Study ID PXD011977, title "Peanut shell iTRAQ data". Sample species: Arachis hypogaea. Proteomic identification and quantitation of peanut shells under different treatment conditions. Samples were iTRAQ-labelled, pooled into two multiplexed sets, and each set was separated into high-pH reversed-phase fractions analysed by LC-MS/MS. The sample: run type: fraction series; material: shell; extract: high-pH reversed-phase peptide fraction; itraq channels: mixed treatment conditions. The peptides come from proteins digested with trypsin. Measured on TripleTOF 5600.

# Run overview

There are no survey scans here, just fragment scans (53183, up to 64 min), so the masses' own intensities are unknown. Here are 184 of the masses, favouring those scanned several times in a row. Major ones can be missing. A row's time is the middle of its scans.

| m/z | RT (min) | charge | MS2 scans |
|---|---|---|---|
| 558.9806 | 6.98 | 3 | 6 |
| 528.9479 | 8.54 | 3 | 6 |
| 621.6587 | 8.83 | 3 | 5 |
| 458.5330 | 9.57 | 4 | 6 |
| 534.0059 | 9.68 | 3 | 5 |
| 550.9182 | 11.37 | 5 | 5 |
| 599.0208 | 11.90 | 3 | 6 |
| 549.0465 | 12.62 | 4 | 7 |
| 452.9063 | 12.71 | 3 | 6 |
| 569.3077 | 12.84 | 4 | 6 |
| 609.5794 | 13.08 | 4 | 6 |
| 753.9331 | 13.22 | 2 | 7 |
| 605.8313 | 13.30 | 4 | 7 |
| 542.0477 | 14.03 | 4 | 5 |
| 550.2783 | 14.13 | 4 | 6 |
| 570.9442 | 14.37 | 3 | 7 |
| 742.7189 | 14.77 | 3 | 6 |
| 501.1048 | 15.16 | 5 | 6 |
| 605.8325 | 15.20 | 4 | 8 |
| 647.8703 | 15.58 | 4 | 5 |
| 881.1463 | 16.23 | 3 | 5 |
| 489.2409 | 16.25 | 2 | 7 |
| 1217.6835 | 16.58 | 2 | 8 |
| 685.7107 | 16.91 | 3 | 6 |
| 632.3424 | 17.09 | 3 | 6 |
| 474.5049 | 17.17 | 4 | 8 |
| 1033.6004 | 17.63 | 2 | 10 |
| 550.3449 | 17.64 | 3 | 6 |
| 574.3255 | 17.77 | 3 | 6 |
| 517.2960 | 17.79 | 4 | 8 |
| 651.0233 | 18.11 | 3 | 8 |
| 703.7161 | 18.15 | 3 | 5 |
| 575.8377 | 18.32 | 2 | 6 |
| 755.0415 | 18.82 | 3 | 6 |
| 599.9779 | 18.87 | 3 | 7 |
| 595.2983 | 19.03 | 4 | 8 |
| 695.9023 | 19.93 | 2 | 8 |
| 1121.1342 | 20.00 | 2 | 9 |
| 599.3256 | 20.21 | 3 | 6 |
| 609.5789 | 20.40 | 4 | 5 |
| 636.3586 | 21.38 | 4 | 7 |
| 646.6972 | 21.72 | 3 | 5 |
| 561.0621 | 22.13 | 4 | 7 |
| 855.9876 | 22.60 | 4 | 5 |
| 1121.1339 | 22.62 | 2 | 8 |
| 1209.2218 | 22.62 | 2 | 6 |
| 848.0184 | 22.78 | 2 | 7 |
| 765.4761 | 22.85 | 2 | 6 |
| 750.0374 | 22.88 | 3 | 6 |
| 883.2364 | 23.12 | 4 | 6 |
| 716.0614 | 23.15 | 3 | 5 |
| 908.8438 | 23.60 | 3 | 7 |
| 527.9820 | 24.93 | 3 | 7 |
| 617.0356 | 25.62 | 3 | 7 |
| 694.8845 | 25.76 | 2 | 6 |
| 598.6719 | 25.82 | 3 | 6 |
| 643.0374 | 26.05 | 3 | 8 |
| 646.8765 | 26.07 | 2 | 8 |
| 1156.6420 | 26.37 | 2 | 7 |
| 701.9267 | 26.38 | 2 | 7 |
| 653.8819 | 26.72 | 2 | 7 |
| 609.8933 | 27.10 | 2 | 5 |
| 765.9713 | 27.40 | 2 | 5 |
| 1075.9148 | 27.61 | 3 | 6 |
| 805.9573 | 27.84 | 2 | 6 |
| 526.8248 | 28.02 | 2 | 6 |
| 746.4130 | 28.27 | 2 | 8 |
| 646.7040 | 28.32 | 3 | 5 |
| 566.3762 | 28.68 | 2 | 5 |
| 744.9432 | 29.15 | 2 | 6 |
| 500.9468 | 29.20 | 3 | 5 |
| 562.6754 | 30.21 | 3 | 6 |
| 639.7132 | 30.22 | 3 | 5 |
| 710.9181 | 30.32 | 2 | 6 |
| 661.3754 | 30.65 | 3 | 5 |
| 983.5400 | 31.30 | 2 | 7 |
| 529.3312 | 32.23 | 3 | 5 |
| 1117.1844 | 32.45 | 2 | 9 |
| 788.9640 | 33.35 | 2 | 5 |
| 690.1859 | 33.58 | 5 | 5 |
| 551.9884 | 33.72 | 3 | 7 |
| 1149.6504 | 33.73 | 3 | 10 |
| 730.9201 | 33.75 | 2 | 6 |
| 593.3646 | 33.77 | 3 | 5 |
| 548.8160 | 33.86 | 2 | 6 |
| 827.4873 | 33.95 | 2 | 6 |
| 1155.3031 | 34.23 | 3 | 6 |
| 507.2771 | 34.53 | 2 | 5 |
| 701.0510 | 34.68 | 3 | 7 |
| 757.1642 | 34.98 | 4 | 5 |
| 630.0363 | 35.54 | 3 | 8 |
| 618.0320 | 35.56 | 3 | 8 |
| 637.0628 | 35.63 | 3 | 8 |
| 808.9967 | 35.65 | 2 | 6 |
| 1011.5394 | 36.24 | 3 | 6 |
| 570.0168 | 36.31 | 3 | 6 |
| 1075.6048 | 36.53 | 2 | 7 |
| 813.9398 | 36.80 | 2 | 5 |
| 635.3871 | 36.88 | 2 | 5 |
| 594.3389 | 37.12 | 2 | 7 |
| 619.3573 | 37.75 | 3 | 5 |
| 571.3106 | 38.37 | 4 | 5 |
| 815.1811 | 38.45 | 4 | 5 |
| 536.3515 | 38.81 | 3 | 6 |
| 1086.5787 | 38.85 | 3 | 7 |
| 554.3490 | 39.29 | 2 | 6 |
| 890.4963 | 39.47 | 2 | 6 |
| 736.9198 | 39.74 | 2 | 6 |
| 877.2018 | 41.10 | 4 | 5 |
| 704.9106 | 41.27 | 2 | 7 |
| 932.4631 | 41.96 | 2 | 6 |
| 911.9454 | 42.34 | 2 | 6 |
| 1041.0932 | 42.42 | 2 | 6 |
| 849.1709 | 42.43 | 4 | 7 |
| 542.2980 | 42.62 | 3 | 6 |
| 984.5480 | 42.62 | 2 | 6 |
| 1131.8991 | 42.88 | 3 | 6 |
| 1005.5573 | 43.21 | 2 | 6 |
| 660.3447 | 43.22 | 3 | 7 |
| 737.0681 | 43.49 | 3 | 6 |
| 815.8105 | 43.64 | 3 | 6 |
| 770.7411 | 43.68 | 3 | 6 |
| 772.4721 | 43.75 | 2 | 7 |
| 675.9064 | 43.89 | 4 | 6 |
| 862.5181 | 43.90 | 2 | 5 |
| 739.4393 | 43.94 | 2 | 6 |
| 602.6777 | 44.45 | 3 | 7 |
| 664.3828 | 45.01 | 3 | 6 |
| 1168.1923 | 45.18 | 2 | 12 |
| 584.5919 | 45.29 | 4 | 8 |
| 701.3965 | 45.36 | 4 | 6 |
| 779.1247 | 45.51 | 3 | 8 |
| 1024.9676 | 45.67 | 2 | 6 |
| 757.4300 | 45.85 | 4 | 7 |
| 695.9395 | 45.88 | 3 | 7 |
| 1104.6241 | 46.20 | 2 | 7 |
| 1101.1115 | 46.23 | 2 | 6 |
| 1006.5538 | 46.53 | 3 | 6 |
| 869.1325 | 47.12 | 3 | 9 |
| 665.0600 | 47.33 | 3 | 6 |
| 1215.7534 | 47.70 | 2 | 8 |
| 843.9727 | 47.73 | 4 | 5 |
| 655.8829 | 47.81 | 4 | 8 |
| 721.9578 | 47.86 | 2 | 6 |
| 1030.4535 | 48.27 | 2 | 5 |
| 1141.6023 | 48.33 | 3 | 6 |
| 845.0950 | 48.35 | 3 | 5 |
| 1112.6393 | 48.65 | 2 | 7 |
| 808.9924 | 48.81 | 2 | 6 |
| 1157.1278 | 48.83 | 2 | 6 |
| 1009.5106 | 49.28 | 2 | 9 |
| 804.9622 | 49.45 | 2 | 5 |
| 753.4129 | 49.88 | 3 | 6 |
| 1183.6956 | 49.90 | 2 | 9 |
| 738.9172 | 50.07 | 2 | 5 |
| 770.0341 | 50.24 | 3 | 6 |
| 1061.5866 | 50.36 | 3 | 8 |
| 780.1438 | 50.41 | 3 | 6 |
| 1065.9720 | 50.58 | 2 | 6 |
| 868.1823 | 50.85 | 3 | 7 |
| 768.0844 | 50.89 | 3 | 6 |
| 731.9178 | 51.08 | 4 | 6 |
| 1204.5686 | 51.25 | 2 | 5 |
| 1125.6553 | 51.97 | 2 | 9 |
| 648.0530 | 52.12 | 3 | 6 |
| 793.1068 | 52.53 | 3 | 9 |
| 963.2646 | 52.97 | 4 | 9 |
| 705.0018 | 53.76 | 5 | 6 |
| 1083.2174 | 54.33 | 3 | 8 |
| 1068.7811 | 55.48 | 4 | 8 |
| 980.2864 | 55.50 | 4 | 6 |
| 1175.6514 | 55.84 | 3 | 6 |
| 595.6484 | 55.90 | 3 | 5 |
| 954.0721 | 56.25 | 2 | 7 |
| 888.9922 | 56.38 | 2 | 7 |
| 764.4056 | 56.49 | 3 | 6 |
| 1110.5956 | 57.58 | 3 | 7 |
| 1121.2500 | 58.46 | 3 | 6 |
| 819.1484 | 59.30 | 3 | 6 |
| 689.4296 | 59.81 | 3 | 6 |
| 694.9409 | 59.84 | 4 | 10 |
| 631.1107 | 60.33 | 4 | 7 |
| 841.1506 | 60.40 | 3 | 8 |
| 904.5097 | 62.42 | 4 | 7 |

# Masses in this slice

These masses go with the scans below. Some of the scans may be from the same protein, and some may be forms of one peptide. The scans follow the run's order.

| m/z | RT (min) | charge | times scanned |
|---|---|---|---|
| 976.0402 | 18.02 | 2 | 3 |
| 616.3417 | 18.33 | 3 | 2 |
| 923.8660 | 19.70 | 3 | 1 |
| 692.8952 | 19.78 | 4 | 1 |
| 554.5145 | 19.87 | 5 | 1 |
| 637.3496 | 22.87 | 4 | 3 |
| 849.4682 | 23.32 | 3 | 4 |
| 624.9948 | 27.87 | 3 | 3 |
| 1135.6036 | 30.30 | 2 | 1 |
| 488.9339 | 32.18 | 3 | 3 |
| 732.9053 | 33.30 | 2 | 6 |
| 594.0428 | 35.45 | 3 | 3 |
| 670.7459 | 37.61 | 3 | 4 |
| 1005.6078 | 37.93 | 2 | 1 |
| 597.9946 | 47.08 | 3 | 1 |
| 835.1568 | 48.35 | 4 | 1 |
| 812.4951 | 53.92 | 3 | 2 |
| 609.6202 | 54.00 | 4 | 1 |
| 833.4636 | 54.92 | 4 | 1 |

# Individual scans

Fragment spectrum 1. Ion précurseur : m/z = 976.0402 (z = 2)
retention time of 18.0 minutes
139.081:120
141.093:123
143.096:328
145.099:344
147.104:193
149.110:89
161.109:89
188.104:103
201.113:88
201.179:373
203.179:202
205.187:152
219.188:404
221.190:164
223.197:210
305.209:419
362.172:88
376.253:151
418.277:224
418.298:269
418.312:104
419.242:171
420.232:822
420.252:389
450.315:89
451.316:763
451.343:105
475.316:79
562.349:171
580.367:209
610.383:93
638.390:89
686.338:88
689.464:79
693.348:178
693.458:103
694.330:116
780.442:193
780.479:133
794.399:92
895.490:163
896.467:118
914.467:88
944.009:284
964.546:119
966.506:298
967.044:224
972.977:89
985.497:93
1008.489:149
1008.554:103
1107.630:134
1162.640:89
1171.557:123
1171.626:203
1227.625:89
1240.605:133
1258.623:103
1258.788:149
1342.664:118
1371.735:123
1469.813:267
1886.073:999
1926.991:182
Ions assigned: y1 (451.316), y2 (580.367), y3 (693.458), y4 (780.479), b1 (420.232), b4 (693.348), b5 (794.399), b8 (1171.557), b9 (1258.623), b10 (1371.735), y2-18 (562.349), b9-18 (1240.605), precursor-18^2 (967.044)
Matches:
1. (+304.21)-N(+0.98)SADTTIYSIEK(+304.21), probability 0.95
Source protein: Heat shock 70 kDa protein, mitochondrial (Ahy_B10g100794, A0A444WXS0)

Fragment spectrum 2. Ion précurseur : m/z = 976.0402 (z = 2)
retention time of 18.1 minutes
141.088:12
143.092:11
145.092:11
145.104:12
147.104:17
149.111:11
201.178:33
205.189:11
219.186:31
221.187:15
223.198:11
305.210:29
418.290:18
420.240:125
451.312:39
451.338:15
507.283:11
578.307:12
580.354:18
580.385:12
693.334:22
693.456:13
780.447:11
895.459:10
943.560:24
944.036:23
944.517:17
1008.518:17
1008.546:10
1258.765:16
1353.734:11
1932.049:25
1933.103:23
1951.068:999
Same precursor as scan 1 and at about the same time. The peaks in common include scan 1's b1, b4, y1, y2 and y3.
Ions assigned: y1 (451.312), y2 (580.354), y3 (693.456), b1 (420.240), b3 (578.307), b4 (693.334), b7 (1008.518), tag ion (305.210)
Matches:
1. (+304.21)-N(+0.98)SADTTIYSIEK(+304.21), probability 0.90
Source protein: Heat shock 70 kDa protein, mitochondrial (Ahy_B10g100794, A0A444WXS0)

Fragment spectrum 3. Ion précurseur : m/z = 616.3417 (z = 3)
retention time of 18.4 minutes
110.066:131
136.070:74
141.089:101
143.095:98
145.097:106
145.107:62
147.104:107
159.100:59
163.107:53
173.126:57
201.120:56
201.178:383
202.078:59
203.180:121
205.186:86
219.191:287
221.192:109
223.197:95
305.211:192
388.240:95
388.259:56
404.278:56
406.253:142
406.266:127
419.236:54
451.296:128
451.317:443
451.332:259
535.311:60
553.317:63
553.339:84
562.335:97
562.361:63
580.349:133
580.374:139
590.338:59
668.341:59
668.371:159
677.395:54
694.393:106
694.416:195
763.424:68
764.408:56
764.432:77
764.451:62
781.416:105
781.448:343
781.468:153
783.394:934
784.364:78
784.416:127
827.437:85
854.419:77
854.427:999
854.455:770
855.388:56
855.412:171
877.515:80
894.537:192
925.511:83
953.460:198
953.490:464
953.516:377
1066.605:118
Ions assigned: y1 (451.317), y2 (580.374), y3 (694.393), y4 (781.448), y5 (894.537), y8^2 (590.338), b1 (406.266), b2 (553.339), b3 (668.371), b4 (783.394), b5 (854.419), b6 (953.490), b7 (1066.605), y2-18 (562.361), y3-17 (677.395), y4-18 (763.424), y4-17 (764.408), y5-17 (877.515), b2-18 (535.311), a6 (925.511)
Matches:
1. (+304.21)-TFDDAVLSNEK(+304.21), probability 0.99
Source protein: protein disulfide-isomerase (Ahy_A07g037335, A0A444Y916)

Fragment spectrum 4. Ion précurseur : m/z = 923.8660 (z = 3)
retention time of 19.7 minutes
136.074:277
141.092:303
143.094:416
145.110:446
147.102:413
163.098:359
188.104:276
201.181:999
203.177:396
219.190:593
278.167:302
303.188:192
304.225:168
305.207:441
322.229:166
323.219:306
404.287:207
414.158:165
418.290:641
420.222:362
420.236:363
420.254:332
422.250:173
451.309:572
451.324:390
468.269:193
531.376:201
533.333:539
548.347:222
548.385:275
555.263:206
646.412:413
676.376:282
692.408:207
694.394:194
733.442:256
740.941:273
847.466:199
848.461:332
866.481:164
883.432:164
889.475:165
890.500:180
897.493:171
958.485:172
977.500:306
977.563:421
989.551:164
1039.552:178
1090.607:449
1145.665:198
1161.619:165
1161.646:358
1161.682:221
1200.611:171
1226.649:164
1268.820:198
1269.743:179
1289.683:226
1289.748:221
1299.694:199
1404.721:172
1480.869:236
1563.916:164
Ions assigned: y1 (451.324), y7^2 (692.408), y8 (1480.869), y8^2 (740.941), b1 (420.236), b2 (533.333), b3 (646.412), b4 (733.442), b5 (848.461), b6 (977.500), b7 (1090.607), b8 (1161.619), b9 (1289.683)
Matches:
1. (+304.21)-DILSDELAQPN(+0.98)GNVDK(+304.21)K(+304.21), probability 0.70
2. (+304.21)-DILSDELAQPNGN(+0.98)VDK(+304.21)K(+304.21), probability 0.25
Positional isomers that this scan does not fully resolve.
Source protein: SUMO-activating enzyme subunit (Ahy_B08g089835, A0A444XYY5)

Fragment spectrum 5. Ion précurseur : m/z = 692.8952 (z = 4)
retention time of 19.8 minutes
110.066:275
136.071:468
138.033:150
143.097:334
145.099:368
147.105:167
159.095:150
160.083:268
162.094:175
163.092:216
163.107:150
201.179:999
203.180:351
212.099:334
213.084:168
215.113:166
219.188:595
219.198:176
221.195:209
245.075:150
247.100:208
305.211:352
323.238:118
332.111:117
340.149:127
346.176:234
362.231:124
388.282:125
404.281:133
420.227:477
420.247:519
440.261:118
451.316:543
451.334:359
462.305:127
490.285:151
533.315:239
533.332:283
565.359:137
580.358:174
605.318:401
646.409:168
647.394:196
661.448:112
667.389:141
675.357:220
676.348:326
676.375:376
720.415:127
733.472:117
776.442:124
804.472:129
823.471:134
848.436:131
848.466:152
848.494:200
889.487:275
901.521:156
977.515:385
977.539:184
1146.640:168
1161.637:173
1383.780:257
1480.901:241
Ions assigned: y1 (451.316), y9^2 (804.472), b1 (420.247), b2 (533.315), b3 (646.409), b5 (848.466), b6 (977.515), b8 (1161.637), tag ion (305.211)
Matches:
1. (+304.21)-DILSDELAQPNGNVDK(+304.21)K(+304.21), probability 0.90
Source protein: SUMO-activating enzyme subunit (Ahy_B08g089835, A0A444XYY5)

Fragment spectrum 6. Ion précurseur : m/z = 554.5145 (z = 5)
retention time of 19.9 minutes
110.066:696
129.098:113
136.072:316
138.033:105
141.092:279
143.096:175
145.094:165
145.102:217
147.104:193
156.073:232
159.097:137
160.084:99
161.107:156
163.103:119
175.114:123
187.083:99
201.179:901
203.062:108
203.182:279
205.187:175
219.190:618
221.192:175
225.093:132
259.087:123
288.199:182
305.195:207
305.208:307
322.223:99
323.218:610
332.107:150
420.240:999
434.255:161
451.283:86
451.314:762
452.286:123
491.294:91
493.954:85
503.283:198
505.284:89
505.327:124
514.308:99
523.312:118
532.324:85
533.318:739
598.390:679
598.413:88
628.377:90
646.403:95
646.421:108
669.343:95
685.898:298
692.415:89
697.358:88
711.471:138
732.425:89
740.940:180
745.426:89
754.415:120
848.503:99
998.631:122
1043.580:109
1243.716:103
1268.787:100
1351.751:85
The same neutral mass as scan 5, in a different charge state and at about the same time. Recurring here: that scan's b1, b2, b3 and y1.
Ions assigned: y1 (451.314), y3 (998.631), y6 (1268.787), y8^3 (493.954), b1 (420.240), b2 (533.318), b3 (646.403), a2 (505.327), int SDE (332.107), tag ion (305.208)
Matches:
1. (+304.21)-DILSDELAQPNGNVDK(+304.21)K(+304.21), probability 0.90
Source protein: SUMO-activating enzyme subunit (Ahy_B08g089835, A0A444XYY5)

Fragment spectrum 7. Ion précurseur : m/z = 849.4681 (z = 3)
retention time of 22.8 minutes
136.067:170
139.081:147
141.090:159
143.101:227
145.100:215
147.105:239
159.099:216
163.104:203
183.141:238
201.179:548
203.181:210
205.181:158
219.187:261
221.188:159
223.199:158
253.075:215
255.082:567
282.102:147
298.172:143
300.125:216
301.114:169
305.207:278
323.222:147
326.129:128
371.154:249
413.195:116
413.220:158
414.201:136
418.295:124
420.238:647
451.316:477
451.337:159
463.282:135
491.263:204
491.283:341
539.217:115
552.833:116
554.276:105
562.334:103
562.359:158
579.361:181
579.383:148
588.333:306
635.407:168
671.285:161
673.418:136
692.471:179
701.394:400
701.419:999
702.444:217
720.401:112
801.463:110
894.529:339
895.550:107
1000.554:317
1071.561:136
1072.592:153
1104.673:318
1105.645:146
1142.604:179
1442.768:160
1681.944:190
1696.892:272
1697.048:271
Ions assigned: y1 (451.316), y2 (579.383), y3 (692.471), y5 (894.529), y7 (1104.673), y7^2 (552.833), b1 (420.238), b2 (491.283), b3 (588.333), b4 (701.419), b8 (1071.561), b9 (1142.604), y2-17 (562.359), y8-18^2 (579.361), a2 (463.282), int AND (301.114)
Matches:
1. (+304.21)-DAPLPSDAANDAPLSDIQK(+304.21), probability 0.99
Source protein: THO1-MOS11 C-terminal domain-containing protein (Ahy_A06g026046, A0A445CJ89)

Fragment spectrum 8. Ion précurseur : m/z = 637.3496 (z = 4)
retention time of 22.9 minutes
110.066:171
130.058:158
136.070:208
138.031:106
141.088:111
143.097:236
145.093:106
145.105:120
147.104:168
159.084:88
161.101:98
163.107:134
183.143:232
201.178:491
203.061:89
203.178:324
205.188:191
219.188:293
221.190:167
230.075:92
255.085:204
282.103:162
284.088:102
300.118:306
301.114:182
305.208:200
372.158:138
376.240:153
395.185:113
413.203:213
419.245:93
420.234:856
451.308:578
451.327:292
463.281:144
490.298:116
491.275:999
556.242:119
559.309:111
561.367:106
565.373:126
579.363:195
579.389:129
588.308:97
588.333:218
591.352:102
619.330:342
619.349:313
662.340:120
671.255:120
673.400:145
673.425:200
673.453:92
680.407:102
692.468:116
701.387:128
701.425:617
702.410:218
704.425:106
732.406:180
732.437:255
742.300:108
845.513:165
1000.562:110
The same neutral mass as scan 7, in a different charge state and at about the same time. The peaks in common include scan 7's b1, b2, b3, b4, y1, y2 and y3.
Ions assigned: y1 (451.327), y2 (579.389), y3 (692.468), b1 (420.234), b2 (491.275), b3 (588.333), b4 (701.425), y2-18 (561.367), a2 (463.281), a4 (673.425), int AND (301.114), int LPSD (413.203), int PSDAAN (556.242)
Matches:
1. (+304.21)-DAPLPSDAANDAPLSDIQK(+304.21), probability 0.90
Source protein: THO1-MOS11 C-terminal domain-containing protein (Ahy_A06g026046, A0A445CJ89)

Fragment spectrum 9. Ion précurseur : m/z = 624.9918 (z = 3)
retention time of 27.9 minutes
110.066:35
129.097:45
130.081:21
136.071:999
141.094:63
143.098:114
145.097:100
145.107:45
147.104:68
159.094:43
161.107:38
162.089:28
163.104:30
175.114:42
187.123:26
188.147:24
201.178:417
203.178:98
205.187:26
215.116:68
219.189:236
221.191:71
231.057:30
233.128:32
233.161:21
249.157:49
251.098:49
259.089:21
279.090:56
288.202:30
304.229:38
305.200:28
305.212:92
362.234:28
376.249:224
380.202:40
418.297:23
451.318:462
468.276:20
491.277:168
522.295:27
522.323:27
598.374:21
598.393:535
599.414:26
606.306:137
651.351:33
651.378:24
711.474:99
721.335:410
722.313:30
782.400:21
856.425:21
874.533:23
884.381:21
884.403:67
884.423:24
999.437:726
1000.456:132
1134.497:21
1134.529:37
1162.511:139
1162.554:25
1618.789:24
Ions assigned: y1 (451.318), y2 (598.393), y3 (711.474), y4 (874.533), b1 (376.249), b2 (491.277), b3 (606.306), b4 (721.335), b5 (884.403), b6 (999.437), tag ion (305.212)
Matches:
1. (+304.21)-ADDDYDYLFK(+304.21), probability 0.99
Source protein: Ras-related protein RABA1f (Ahy_A03g011489, A0A444ZWG8)

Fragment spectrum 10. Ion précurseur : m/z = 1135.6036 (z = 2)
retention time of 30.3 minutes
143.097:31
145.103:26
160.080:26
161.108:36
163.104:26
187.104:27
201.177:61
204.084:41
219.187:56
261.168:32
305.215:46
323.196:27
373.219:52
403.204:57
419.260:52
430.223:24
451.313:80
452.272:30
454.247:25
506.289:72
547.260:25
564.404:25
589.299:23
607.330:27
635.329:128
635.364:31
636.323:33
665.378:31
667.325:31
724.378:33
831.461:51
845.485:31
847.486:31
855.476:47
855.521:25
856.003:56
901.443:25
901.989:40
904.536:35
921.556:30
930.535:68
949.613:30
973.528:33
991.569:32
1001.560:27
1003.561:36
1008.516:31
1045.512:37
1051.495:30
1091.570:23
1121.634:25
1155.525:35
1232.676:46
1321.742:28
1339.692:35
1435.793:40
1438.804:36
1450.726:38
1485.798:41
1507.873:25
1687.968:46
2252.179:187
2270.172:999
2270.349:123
Ions assigned: y10 (1155.525), b1 (419.260), b2 (506.289), b3 (635.329), b5 (831.461), b6 (930.535), b7 (1001.560), a3 (607.330), tag ion (305.215)
Matches:
1. (+304.21)-NSEPVVALSTGWYNQGSR via the M+1 peak, probability 0.80
2. something unlisted, probability 0.20
Source protein: Kiwellin (Ahy_B08g094049, A0A444Y7V7), if the peptide is right

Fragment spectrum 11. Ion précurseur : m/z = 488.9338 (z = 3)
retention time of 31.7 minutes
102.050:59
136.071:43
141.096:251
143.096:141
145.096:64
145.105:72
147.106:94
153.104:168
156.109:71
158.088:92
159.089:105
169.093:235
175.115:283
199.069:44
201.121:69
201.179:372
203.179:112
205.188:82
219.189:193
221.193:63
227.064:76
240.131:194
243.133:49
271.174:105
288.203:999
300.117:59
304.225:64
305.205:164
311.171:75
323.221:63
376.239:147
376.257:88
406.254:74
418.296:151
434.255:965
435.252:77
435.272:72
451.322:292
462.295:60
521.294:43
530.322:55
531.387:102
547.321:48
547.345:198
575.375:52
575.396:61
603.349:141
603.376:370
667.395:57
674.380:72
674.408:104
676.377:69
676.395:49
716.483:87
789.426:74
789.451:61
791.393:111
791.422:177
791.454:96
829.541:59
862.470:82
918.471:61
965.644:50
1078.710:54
Ions assigned: y2 (288.203), y5 (603.349), y6 (674.380), y7 (789.426), y8 (918.471), b1 (434.255), b2 (547.345), b3 (676.377), b4 (791.422), y2-17 (271.174), a1 (406.254)
Matches:
1. (+304.21)-EIEDAISDLR, probability 0.99
Source protein: a variant or close relative of Heat shock 70 kDa protein, mitochondrial (Ahy_B10g100794, A0A444WXS0)

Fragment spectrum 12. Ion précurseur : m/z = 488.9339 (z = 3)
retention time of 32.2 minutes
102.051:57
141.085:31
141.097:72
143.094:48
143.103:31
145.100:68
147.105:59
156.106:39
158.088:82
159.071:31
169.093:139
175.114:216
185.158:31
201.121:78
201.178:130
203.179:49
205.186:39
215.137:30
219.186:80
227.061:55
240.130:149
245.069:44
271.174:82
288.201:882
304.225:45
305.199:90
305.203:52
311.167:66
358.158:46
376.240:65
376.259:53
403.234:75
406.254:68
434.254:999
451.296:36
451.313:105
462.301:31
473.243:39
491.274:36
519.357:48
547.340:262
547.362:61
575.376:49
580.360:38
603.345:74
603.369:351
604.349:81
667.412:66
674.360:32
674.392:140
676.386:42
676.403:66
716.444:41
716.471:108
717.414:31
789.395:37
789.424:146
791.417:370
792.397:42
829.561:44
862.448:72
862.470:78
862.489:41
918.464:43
Same precursor as scan 11 and at about the same time. Recurring here: that scan's b2, b3, b4, y2, y5, y6, y7 and y8.
Ions assigned: y2 (288.201), y3 (403.234), y5 (603.345), y6 (674.392), y7 (789.424), y8 (918.464), b1 (434.254), b2 (547.340), b3 (676.386), b4 (791.417), b5 (862.448), y2-17 (271.174), y4-17 (473.243), a1 (406.254), a2 (519.357)
Matches:
1. (+304.21)-EIEDAISDLR, probability 0.99
Source protein: a variant or close relative of Heat shock 70 kDa protein, mitochondrial (Ahy_B10g100794, A0A444WXS0)

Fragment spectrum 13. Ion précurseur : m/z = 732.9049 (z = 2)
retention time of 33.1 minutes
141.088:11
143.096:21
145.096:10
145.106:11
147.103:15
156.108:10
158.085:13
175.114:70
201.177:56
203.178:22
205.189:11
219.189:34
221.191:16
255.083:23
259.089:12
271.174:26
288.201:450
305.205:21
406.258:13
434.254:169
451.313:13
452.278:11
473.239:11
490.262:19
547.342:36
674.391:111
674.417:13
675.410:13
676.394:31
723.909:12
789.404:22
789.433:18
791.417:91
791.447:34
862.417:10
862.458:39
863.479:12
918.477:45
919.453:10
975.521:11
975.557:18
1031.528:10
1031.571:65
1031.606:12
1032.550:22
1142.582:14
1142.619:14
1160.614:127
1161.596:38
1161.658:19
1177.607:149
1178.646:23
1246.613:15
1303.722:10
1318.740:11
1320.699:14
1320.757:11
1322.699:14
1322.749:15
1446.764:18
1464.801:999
The same neutral mass as scan 12, in a different charge state. Shared peaks include that scan's b1, b2, b3, b4, b5, y2 and y6.
Ions assigned: y2 (288.201), y4 (490.262), y6 (674.391), y7 (789.404), y9 (1031.528), b1 (434.254), b2 (547.342), b3 (676.394), b4 (791.417), b5 (862.458), b6 (975.521), b8 (1177.607), y2-17 (271.174), y4-17 (473.239), a1 (406.258)
Matches:
1. (+304.21)-EIEDAISDLR, probability 0.99
Source protein: a variant or close relative of Heat shock 70 kDa protein, mitochondrial (Ahy_B10g100794, A0A444WXS0)

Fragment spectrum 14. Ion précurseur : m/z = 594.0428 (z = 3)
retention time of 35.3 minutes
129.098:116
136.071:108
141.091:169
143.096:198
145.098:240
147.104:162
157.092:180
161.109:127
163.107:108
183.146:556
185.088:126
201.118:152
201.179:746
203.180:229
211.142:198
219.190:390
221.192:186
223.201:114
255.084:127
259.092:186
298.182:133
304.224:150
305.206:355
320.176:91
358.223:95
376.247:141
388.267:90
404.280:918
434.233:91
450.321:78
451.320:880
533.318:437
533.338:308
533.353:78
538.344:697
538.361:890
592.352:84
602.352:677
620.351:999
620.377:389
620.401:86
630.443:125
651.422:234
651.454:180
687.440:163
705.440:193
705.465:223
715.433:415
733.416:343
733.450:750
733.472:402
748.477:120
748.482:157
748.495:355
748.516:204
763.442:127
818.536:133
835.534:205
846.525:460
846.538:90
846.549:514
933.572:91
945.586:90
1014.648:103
Ions assigned: y1 (451.320), y2 (538.344), y3 (651.422), y4 (748.482), y5 (835.534), b1 (404.280), b2 (533.318), b3 (620.351), b4 (733.450), b5 (846.525), b6 (945.586), b3-18 (602.352), b4-18 (715.433), a3 (592.352), a4 (705.440)
Matches:
1. (+304.21)-VESLLVSPISK(+304.21), probability 0.99
Source protein: RNA helicase (Ahy_B07g086463, A0A444YA51)

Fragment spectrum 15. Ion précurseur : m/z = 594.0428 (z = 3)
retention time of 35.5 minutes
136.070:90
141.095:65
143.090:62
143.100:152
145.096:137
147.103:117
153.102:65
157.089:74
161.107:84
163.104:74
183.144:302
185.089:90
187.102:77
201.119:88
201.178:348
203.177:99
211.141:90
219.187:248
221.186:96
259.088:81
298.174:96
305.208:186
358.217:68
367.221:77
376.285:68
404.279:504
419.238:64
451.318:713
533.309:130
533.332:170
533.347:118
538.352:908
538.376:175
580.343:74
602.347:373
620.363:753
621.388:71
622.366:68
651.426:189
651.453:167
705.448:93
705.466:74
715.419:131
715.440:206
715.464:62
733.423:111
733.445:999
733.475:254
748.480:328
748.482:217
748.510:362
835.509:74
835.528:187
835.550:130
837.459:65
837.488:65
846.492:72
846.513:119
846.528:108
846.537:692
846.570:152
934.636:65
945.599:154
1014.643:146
The same precursor as scan 14 and at about the same time. Shared peaks include that scan's b4, b5, b6, y1, y2, y3, y4 and y5.
Ions assigned: y1 (451.318), y2 (538.352), y3 (651.426), y4 (748.482), y5 (835.528), b1 (404.279), b2 (533.332), b3 (620.363), b4 (733.445), b5 (846.528), b6 (945.599), b3-18 (602.347), b4-18 (715.419), a1 (376.285), a4 (705.448)
Matches:
1. (+304.21)-VESLLVSPISK(+304.21), probability 0.99
Source protein: RNA helicase (Ahy_B07g086463, A0A444YA51)

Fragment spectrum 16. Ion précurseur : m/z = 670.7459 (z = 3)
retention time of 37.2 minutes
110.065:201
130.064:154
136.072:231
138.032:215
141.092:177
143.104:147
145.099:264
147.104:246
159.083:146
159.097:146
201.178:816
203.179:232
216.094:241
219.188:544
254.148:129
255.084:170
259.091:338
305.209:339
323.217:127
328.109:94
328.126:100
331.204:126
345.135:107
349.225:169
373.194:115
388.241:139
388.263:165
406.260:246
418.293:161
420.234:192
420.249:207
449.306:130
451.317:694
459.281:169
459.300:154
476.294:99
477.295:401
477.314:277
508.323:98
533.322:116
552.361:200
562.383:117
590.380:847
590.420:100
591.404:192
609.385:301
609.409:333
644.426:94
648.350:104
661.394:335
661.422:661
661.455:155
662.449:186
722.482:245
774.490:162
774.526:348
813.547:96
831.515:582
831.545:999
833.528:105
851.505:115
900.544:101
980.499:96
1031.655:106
Ions assigned: y1 (451.317), y2 (552.361), y3 (609.385), y4 (722.482), y5 (851.505), b1 (406.260), b2 (477.295), b3 (590.380), b4 (661.422), b5 (774.490), b6 (831.515), b8 (1031.655), b2-18 (459.281), a2 (449.306), a3 (562.383), tag ion (305.209)
Matches:
1. (+304.21)-TALALGISQELGTK(+304.21), probability 0.99
Source protein: RuvB-like helicase (Ahy_B09g094897, A0A444XCD3)

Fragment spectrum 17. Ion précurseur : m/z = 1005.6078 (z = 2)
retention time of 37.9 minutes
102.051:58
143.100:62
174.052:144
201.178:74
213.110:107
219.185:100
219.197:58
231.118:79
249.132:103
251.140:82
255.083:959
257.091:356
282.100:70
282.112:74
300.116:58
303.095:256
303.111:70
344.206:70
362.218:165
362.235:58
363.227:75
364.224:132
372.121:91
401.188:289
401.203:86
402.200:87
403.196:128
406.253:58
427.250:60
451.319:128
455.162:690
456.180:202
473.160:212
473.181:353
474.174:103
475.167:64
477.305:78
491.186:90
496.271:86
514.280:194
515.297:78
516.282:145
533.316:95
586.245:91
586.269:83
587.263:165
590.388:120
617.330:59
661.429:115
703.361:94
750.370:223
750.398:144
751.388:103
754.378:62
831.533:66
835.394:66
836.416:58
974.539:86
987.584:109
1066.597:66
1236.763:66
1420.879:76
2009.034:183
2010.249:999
The same neutral mass as scan 16, at another charge. Shared peaks include that scan's b1, b2, b3, b4, b6 and y1.
Ions assigned: y1 (451.319), y7 (1066.597), b1 (406.253), b2 (477.305), b3 (590.388), b4 (661.429), b6 (831.533)
Matches:
1. (+304.21)-TALALGISQELGTK(+304.21), probability 0.90
Source protein: RuvB-like helicase (Ahy_B09g094897, A0A444XCD3)

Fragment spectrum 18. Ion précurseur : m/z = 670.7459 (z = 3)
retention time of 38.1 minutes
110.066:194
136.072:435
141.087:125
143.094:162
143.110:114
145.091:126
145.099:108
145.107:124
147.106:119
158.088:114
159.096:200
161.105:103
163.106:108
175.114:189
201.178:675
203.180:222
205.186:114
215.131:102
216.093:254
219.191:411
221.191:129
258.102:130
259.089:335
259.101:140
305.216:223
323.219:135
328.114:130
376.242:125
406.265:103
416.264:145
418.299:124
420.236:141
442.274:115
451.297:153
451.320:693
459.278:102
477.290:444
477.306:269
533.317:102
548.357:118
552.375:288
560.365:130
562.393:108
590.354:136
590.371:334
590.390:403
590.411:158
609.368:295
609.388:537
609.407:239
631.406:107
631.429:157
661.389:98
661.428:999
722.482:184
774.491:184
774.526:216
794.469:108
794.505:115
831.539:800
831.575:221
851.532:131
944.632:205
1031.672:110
The same precursor as scan 16. The peaks in common include scan 16's b2, b3, b4, b5, b8, y1, y3 and y4.
Ions assigned: y1 (451.320), y2 (552.375), y3 (609.388), y4 (722.482), y5 (851.532), y8^2 (590.354), b1 (406.265), b2 (477.290), b3 (590.390), b4 (661.428), b5 (774.491), b6 (831.539), b7 (944.632), b8 (1031.672), y13-17^2 (794.469), b2-18 (459.278), a3 (562.393), tag ion (305.216)
Matches:
1. (+304.21)-TALALGISQELGTK(+304.21), probability 0.99
Source protein: RuvB-like helicase (Ahy_B09g094897, A0A444XCD3)

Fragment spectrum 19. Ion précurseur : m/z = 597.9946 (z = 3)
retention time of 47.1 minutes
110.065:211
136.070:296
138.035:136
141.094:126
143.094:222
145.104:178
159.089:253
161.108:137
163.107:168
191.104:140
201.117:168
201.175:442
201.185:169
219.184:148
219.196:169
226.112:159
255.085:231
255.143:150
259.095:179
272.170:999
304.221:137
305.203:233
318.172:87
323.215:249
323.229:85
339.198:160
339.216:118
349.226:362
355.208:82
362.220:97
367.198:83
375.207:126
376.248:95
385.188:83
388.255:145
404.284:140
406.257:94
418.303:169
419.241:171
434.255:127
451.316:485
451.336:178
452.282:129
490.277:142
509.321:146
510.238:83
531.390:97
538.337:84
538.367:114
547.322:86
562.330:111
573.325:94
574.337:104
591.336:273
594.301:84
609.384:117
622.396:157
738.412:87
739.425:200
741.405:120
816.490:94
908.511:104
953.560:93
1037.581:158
Ions assigned: y2 (272.170), b1 (376.248), b3 (591.336), b4 (738.412), b6 (908.511), y2-17 (255.143), b3-18 (573.325)
Matches:
1. (+304.21)-ANTFVAEVLGVDPR, probability 0.90
Source protein: Malate dehydrogenase (Ahy_B05g079758, A0A444ZAV9)

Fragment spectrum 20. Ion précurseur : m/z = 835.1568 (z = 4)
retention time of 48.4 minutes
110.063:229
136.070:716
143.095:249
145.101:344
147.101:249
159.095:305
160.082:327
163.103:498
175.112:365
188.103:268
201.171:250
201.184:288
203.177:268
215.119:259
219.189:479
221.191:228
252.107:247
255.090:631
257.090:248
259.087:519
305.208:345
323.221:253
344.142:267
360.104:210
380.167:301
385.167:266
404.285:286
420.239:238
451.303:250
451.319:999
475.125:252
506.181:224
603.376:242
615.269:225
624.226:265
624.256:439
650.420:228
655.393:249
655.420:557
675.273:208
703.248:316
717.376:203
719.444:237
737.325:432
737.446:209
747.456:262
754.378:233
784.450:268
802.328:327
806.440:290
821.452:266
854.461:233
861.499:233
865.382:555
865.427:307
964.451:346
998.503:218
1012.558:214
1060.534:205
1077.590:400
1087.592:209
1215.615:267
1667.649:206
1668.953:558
Ions assigned: y1 (451.319), y3 (655.420), y4 (784.450), y8 (1215.615), b2 (252.107), b3 (380.167), b5 (624.226), b6 (737.325), b7 (865.382), b8 (964.451), int DDE (360.104)
Matches:
1. NHQDELQVIDDEDDLVMLEGNMEGFK(+304.21), probability 0.90
Source protein: SUMO-activating enzyme subunit (Ahy_B08g089835, A0A444XYY5)

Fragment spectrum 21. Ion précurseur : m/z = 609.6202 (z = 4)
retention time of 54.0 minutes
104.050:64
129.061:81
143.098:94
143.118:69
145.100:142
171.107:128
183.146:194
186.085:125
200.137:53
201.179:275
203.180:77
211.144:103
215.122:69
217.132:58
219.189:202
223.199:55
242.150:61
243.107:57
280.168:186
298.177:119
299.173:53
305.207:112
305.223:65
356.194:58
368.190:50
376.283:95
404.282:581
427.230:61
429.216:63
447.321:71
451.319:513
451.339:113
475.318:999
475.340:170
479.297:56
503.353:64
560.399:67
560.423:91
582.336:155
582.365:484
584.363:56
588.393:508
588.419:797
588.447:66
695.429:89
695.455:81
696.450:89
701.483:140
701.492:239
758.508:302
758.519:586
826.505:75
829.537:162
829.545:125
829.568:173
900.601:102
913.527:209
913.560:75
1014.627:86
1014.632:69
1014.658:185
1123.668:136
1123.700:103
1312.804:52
Ions assigned: y1 (451.319), y2 (582.365), y3 (695.455), y5 (913.527), y7 (1123.668), b1 (404.282), b2 (475.318), b3 (588.393), b4 (701.483), b5 (758.508), b6 (829.545), b9 (1014.627), b12 (1312.804), a1 (376.283), a2 (447.321), a3 (560.399), int PL (211.144), int LGA (242.150), int PLS-18 (280.168), int PLS (298.177), int IGQ (299.173), int GIGQ (356.194), int PLSM (429.216)
Matches:
1. (+304.21)-VAILGAAGGIGQPLSMLMK(+304.21), probability 0.99
Source protein: Malate dehydrogenase (Ahy_B05g079758, A0A444ZAV9)

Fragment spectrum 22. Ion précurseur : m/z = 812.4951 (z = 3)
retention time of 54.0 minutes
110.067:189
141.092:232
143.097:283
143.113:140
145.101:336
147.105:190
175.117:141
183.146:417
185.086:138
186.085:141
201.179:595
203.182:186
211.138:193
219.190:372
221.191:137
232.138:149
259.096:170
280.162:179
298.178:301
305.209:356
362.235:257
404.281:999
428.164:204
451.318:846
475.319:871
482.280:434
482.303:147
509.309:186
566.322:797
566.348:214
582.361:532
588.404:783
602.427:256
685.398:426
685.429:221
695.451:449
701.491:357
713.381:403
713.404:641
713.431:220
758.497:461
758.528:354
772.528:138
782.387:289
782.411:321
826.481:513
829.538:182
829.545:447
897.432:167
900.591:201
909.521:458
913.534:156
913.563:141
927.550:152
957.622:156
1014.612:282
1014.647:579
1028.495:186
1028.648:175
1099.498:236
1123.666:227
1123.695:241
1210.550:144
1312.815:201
The same neutral mass as scan 21, in a different charge state and at about the same time. The peaks in common include scan 21's b5, b6, b9, b12, y1, y2, y3 and y7.
Ions assigned: y1 (451.318), y2 (582.361), y3 (695.451), y4 (826.481), y7 (1123.666), b1 (404.281), b2 (475.319), b3 (588.404), b4 (701.491), b5 (758.497), b6 (829.545), b7 (900.591), b8 (957.622), b9 (1014.612), b12 (1312.815), int PLS (298.178)
Matches:
1. (+304.21)-VAILGAAGGIGQPLSMLMK(+304.21), probability 0.99
Source protein: Malate dehydrogenase (Ahy_B05g079758, A0A444ZAV9)

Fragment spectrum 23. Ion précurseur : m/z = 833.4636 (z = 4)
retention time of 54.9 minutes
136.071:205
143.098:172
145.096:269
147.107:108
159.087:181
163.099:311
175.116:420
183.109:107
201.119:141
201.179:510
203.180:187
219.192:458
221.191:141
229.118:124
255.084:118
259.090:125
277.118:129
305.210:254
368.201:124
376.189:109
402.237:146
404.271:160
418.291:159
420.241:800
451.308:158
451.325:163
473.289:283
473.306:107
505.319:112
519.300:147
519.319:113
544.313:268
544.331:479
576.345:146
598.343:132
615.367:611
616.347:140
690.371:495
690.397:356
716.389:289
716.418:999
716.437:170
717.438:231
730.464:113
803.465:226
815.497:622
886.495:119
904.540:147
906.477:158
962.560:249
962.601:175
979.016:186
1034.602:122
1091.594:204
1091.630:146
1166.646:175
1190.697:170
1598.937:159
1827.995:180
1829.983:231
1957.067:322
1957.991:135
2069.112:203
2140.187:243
Ions assigned: y1 (175.116), y4 (473.289), y5 (544.313), y6 (615.367), y7 (716.418), y9 (962.560), y10 (1091.594), b1 (420.241), b2 (519.300), b3 (576.345), b4 (690.371), b5 (803.465), b9 (1598.937), b12^2 (979.016), y6-17 (598.343), b6-18 (886.495), b11-17^2 (906.477), int VEF (376.189)
Matches:
1. (+304.21)-DVGNLTFDK(+304.21)DDQLAVEFVTAAANIR, probability 0.99
Source protein: SUMO-activating enzyme subunit (Ahy_B08g089835, A0A444XYY5)

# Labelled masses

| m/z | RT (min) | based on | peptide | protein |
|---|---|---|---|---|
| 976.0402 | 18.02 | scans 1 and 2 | (+304.21)-N(+0.98)SADTTIYSIEK(+304.21) | Heat shock 70 kDa protein, mitochondrial (A0A444WXS0) |
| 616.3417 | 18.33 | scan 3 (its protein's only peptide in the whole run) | (+304.21)-TFDDAVLSNEK(+304.21) | protein disulfide-isomerase (A0A444Y916) (rests on one peptide) |
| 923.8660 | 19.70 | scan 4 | (+304.21)-DILSDELAQPN(+0.98)GNVDK(+304.21)K(+304.21) (site uncertain) | SUMO-activating enzyme subunit (A0A444XYY5) |
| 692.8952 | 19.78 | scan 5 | (+304.21)-DILSDELAQPNGNVDK(+304.21)K(+304.21) | SUMO-activating enzyme subunit (A0A444XYY5) |
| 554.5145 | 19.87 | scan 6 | (+304.21)-DILSDELAQPNGNVDK(+304.21)K(+304.21) | SUMO-activating enzyme subunit (A0A444XYY5) |
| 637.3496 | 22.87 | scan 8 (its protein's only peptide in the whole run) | (+304.21)-DAPLPSDAANDAPLSDIQK(+304.21) | THO1-MOS11 C-terminal domain-containing protein (A0A445CJ89) (rests on one peptide) |
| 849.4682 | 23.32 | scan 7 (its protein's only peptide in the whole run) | (+304.21)-DAPLPSDAANDAPLSDIQK(+304.21) | THO1-MOS11 C-terminal domain-containing protein (A0A445CJ89) (rests on one peptide) |
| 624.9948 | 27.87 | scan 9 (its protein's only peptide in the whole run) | (+304.21)-ADDDYDYLFK(+304.21) | Ras-related protein RABA1f (A0A444ZWG8) (rests on one peptide) |
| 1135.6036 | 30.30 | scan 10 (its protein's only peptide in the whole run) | (+304.21)-NSEPVVALSTGWYNQGSR via the M+1 peak (uncertain) | Kiwellin (A0A444Y7V7), if the peptide is right (rests on one peptide) |
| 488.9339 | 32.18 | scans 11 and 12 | (+304.21)-EIEDAISDLR | a variant or close relative of Heat shock 70 kDa protein, mitochondrial (A0A444WXS0) |
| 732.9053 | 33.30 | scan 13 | (+304.21)-EIEDAISDLR | a variant or close relative of Heat shock 70 kDa protein, mitochondrial (A0A444WXS0) |
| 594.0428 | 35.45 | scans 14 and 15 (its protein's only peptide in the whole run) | (+304.21)-VESLLVSPISK(+304.21) | RNA helicase (A0A444YA51) (rests on one peptide) |
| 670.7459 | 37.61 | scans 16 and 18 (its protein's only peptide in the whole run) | (+304.21)-TALALGISQELGTK(+304.21) | RuvB-like helicase (A0A444XCD3) (rests on one peptide) |
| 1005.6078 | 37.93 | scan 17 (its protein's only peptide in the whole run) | (+304.21)-TALALGISQELGTK(+304.21) | RuvB-like helicase (A0A444XCD3) (rests on one peptide) |
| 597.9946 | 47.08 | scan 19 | (+304.21)-ANTFVAEVLGVDPR | Malate dehydrogenase (A0A444ZAV9) |
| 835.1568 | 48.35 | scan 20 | NHQDELQVIDDEDDLVMLEGNMEGFK(+304.21) | SUMO-activating enzyme subunit (A0A444XYY5) |
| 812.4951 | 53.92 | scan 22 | (+304.21)-VAILGAAGGIGQPLSMLMK(+304.21) | Malate dehydrogenase (A0A444ZAV9) |
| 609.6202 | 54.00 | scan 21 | (+304.21)-VAILGAAGGIGQPLSMLMK(+304.21) | Malate dehydrogenase (A0A444ZAV9) |
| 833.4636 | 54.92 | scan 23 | (+304.21)-DVGNLTFDK(+304.21)DDQLAVEFVTAAANIR | SUMO-activating enzyme subunit (A0A444XYY5) |

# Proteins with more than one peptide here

- Scans 1, 2, 11, 12 and 13: 2 peptides of Heat shock 70 kDa protein, mitochondrial (Ahy_B10g100794, A0A444WXS0) or of its close relatives.
- Scans 4, 5, 6, 20 and 23: 3 peptides of SUMO-activating enzyme subunit (Ahy_B08g089835, A0A444XYY5). These scans cover residues 308-324, 371-395 and 703-728 of its 733 residues.
- Scans 19, 21 and 22: 2 peptides of Malate dehydrogenase (Ahy_B05g079758, A0A444ZAV9). These scans cover residues 73-91 and 223-236 of its 382 residues.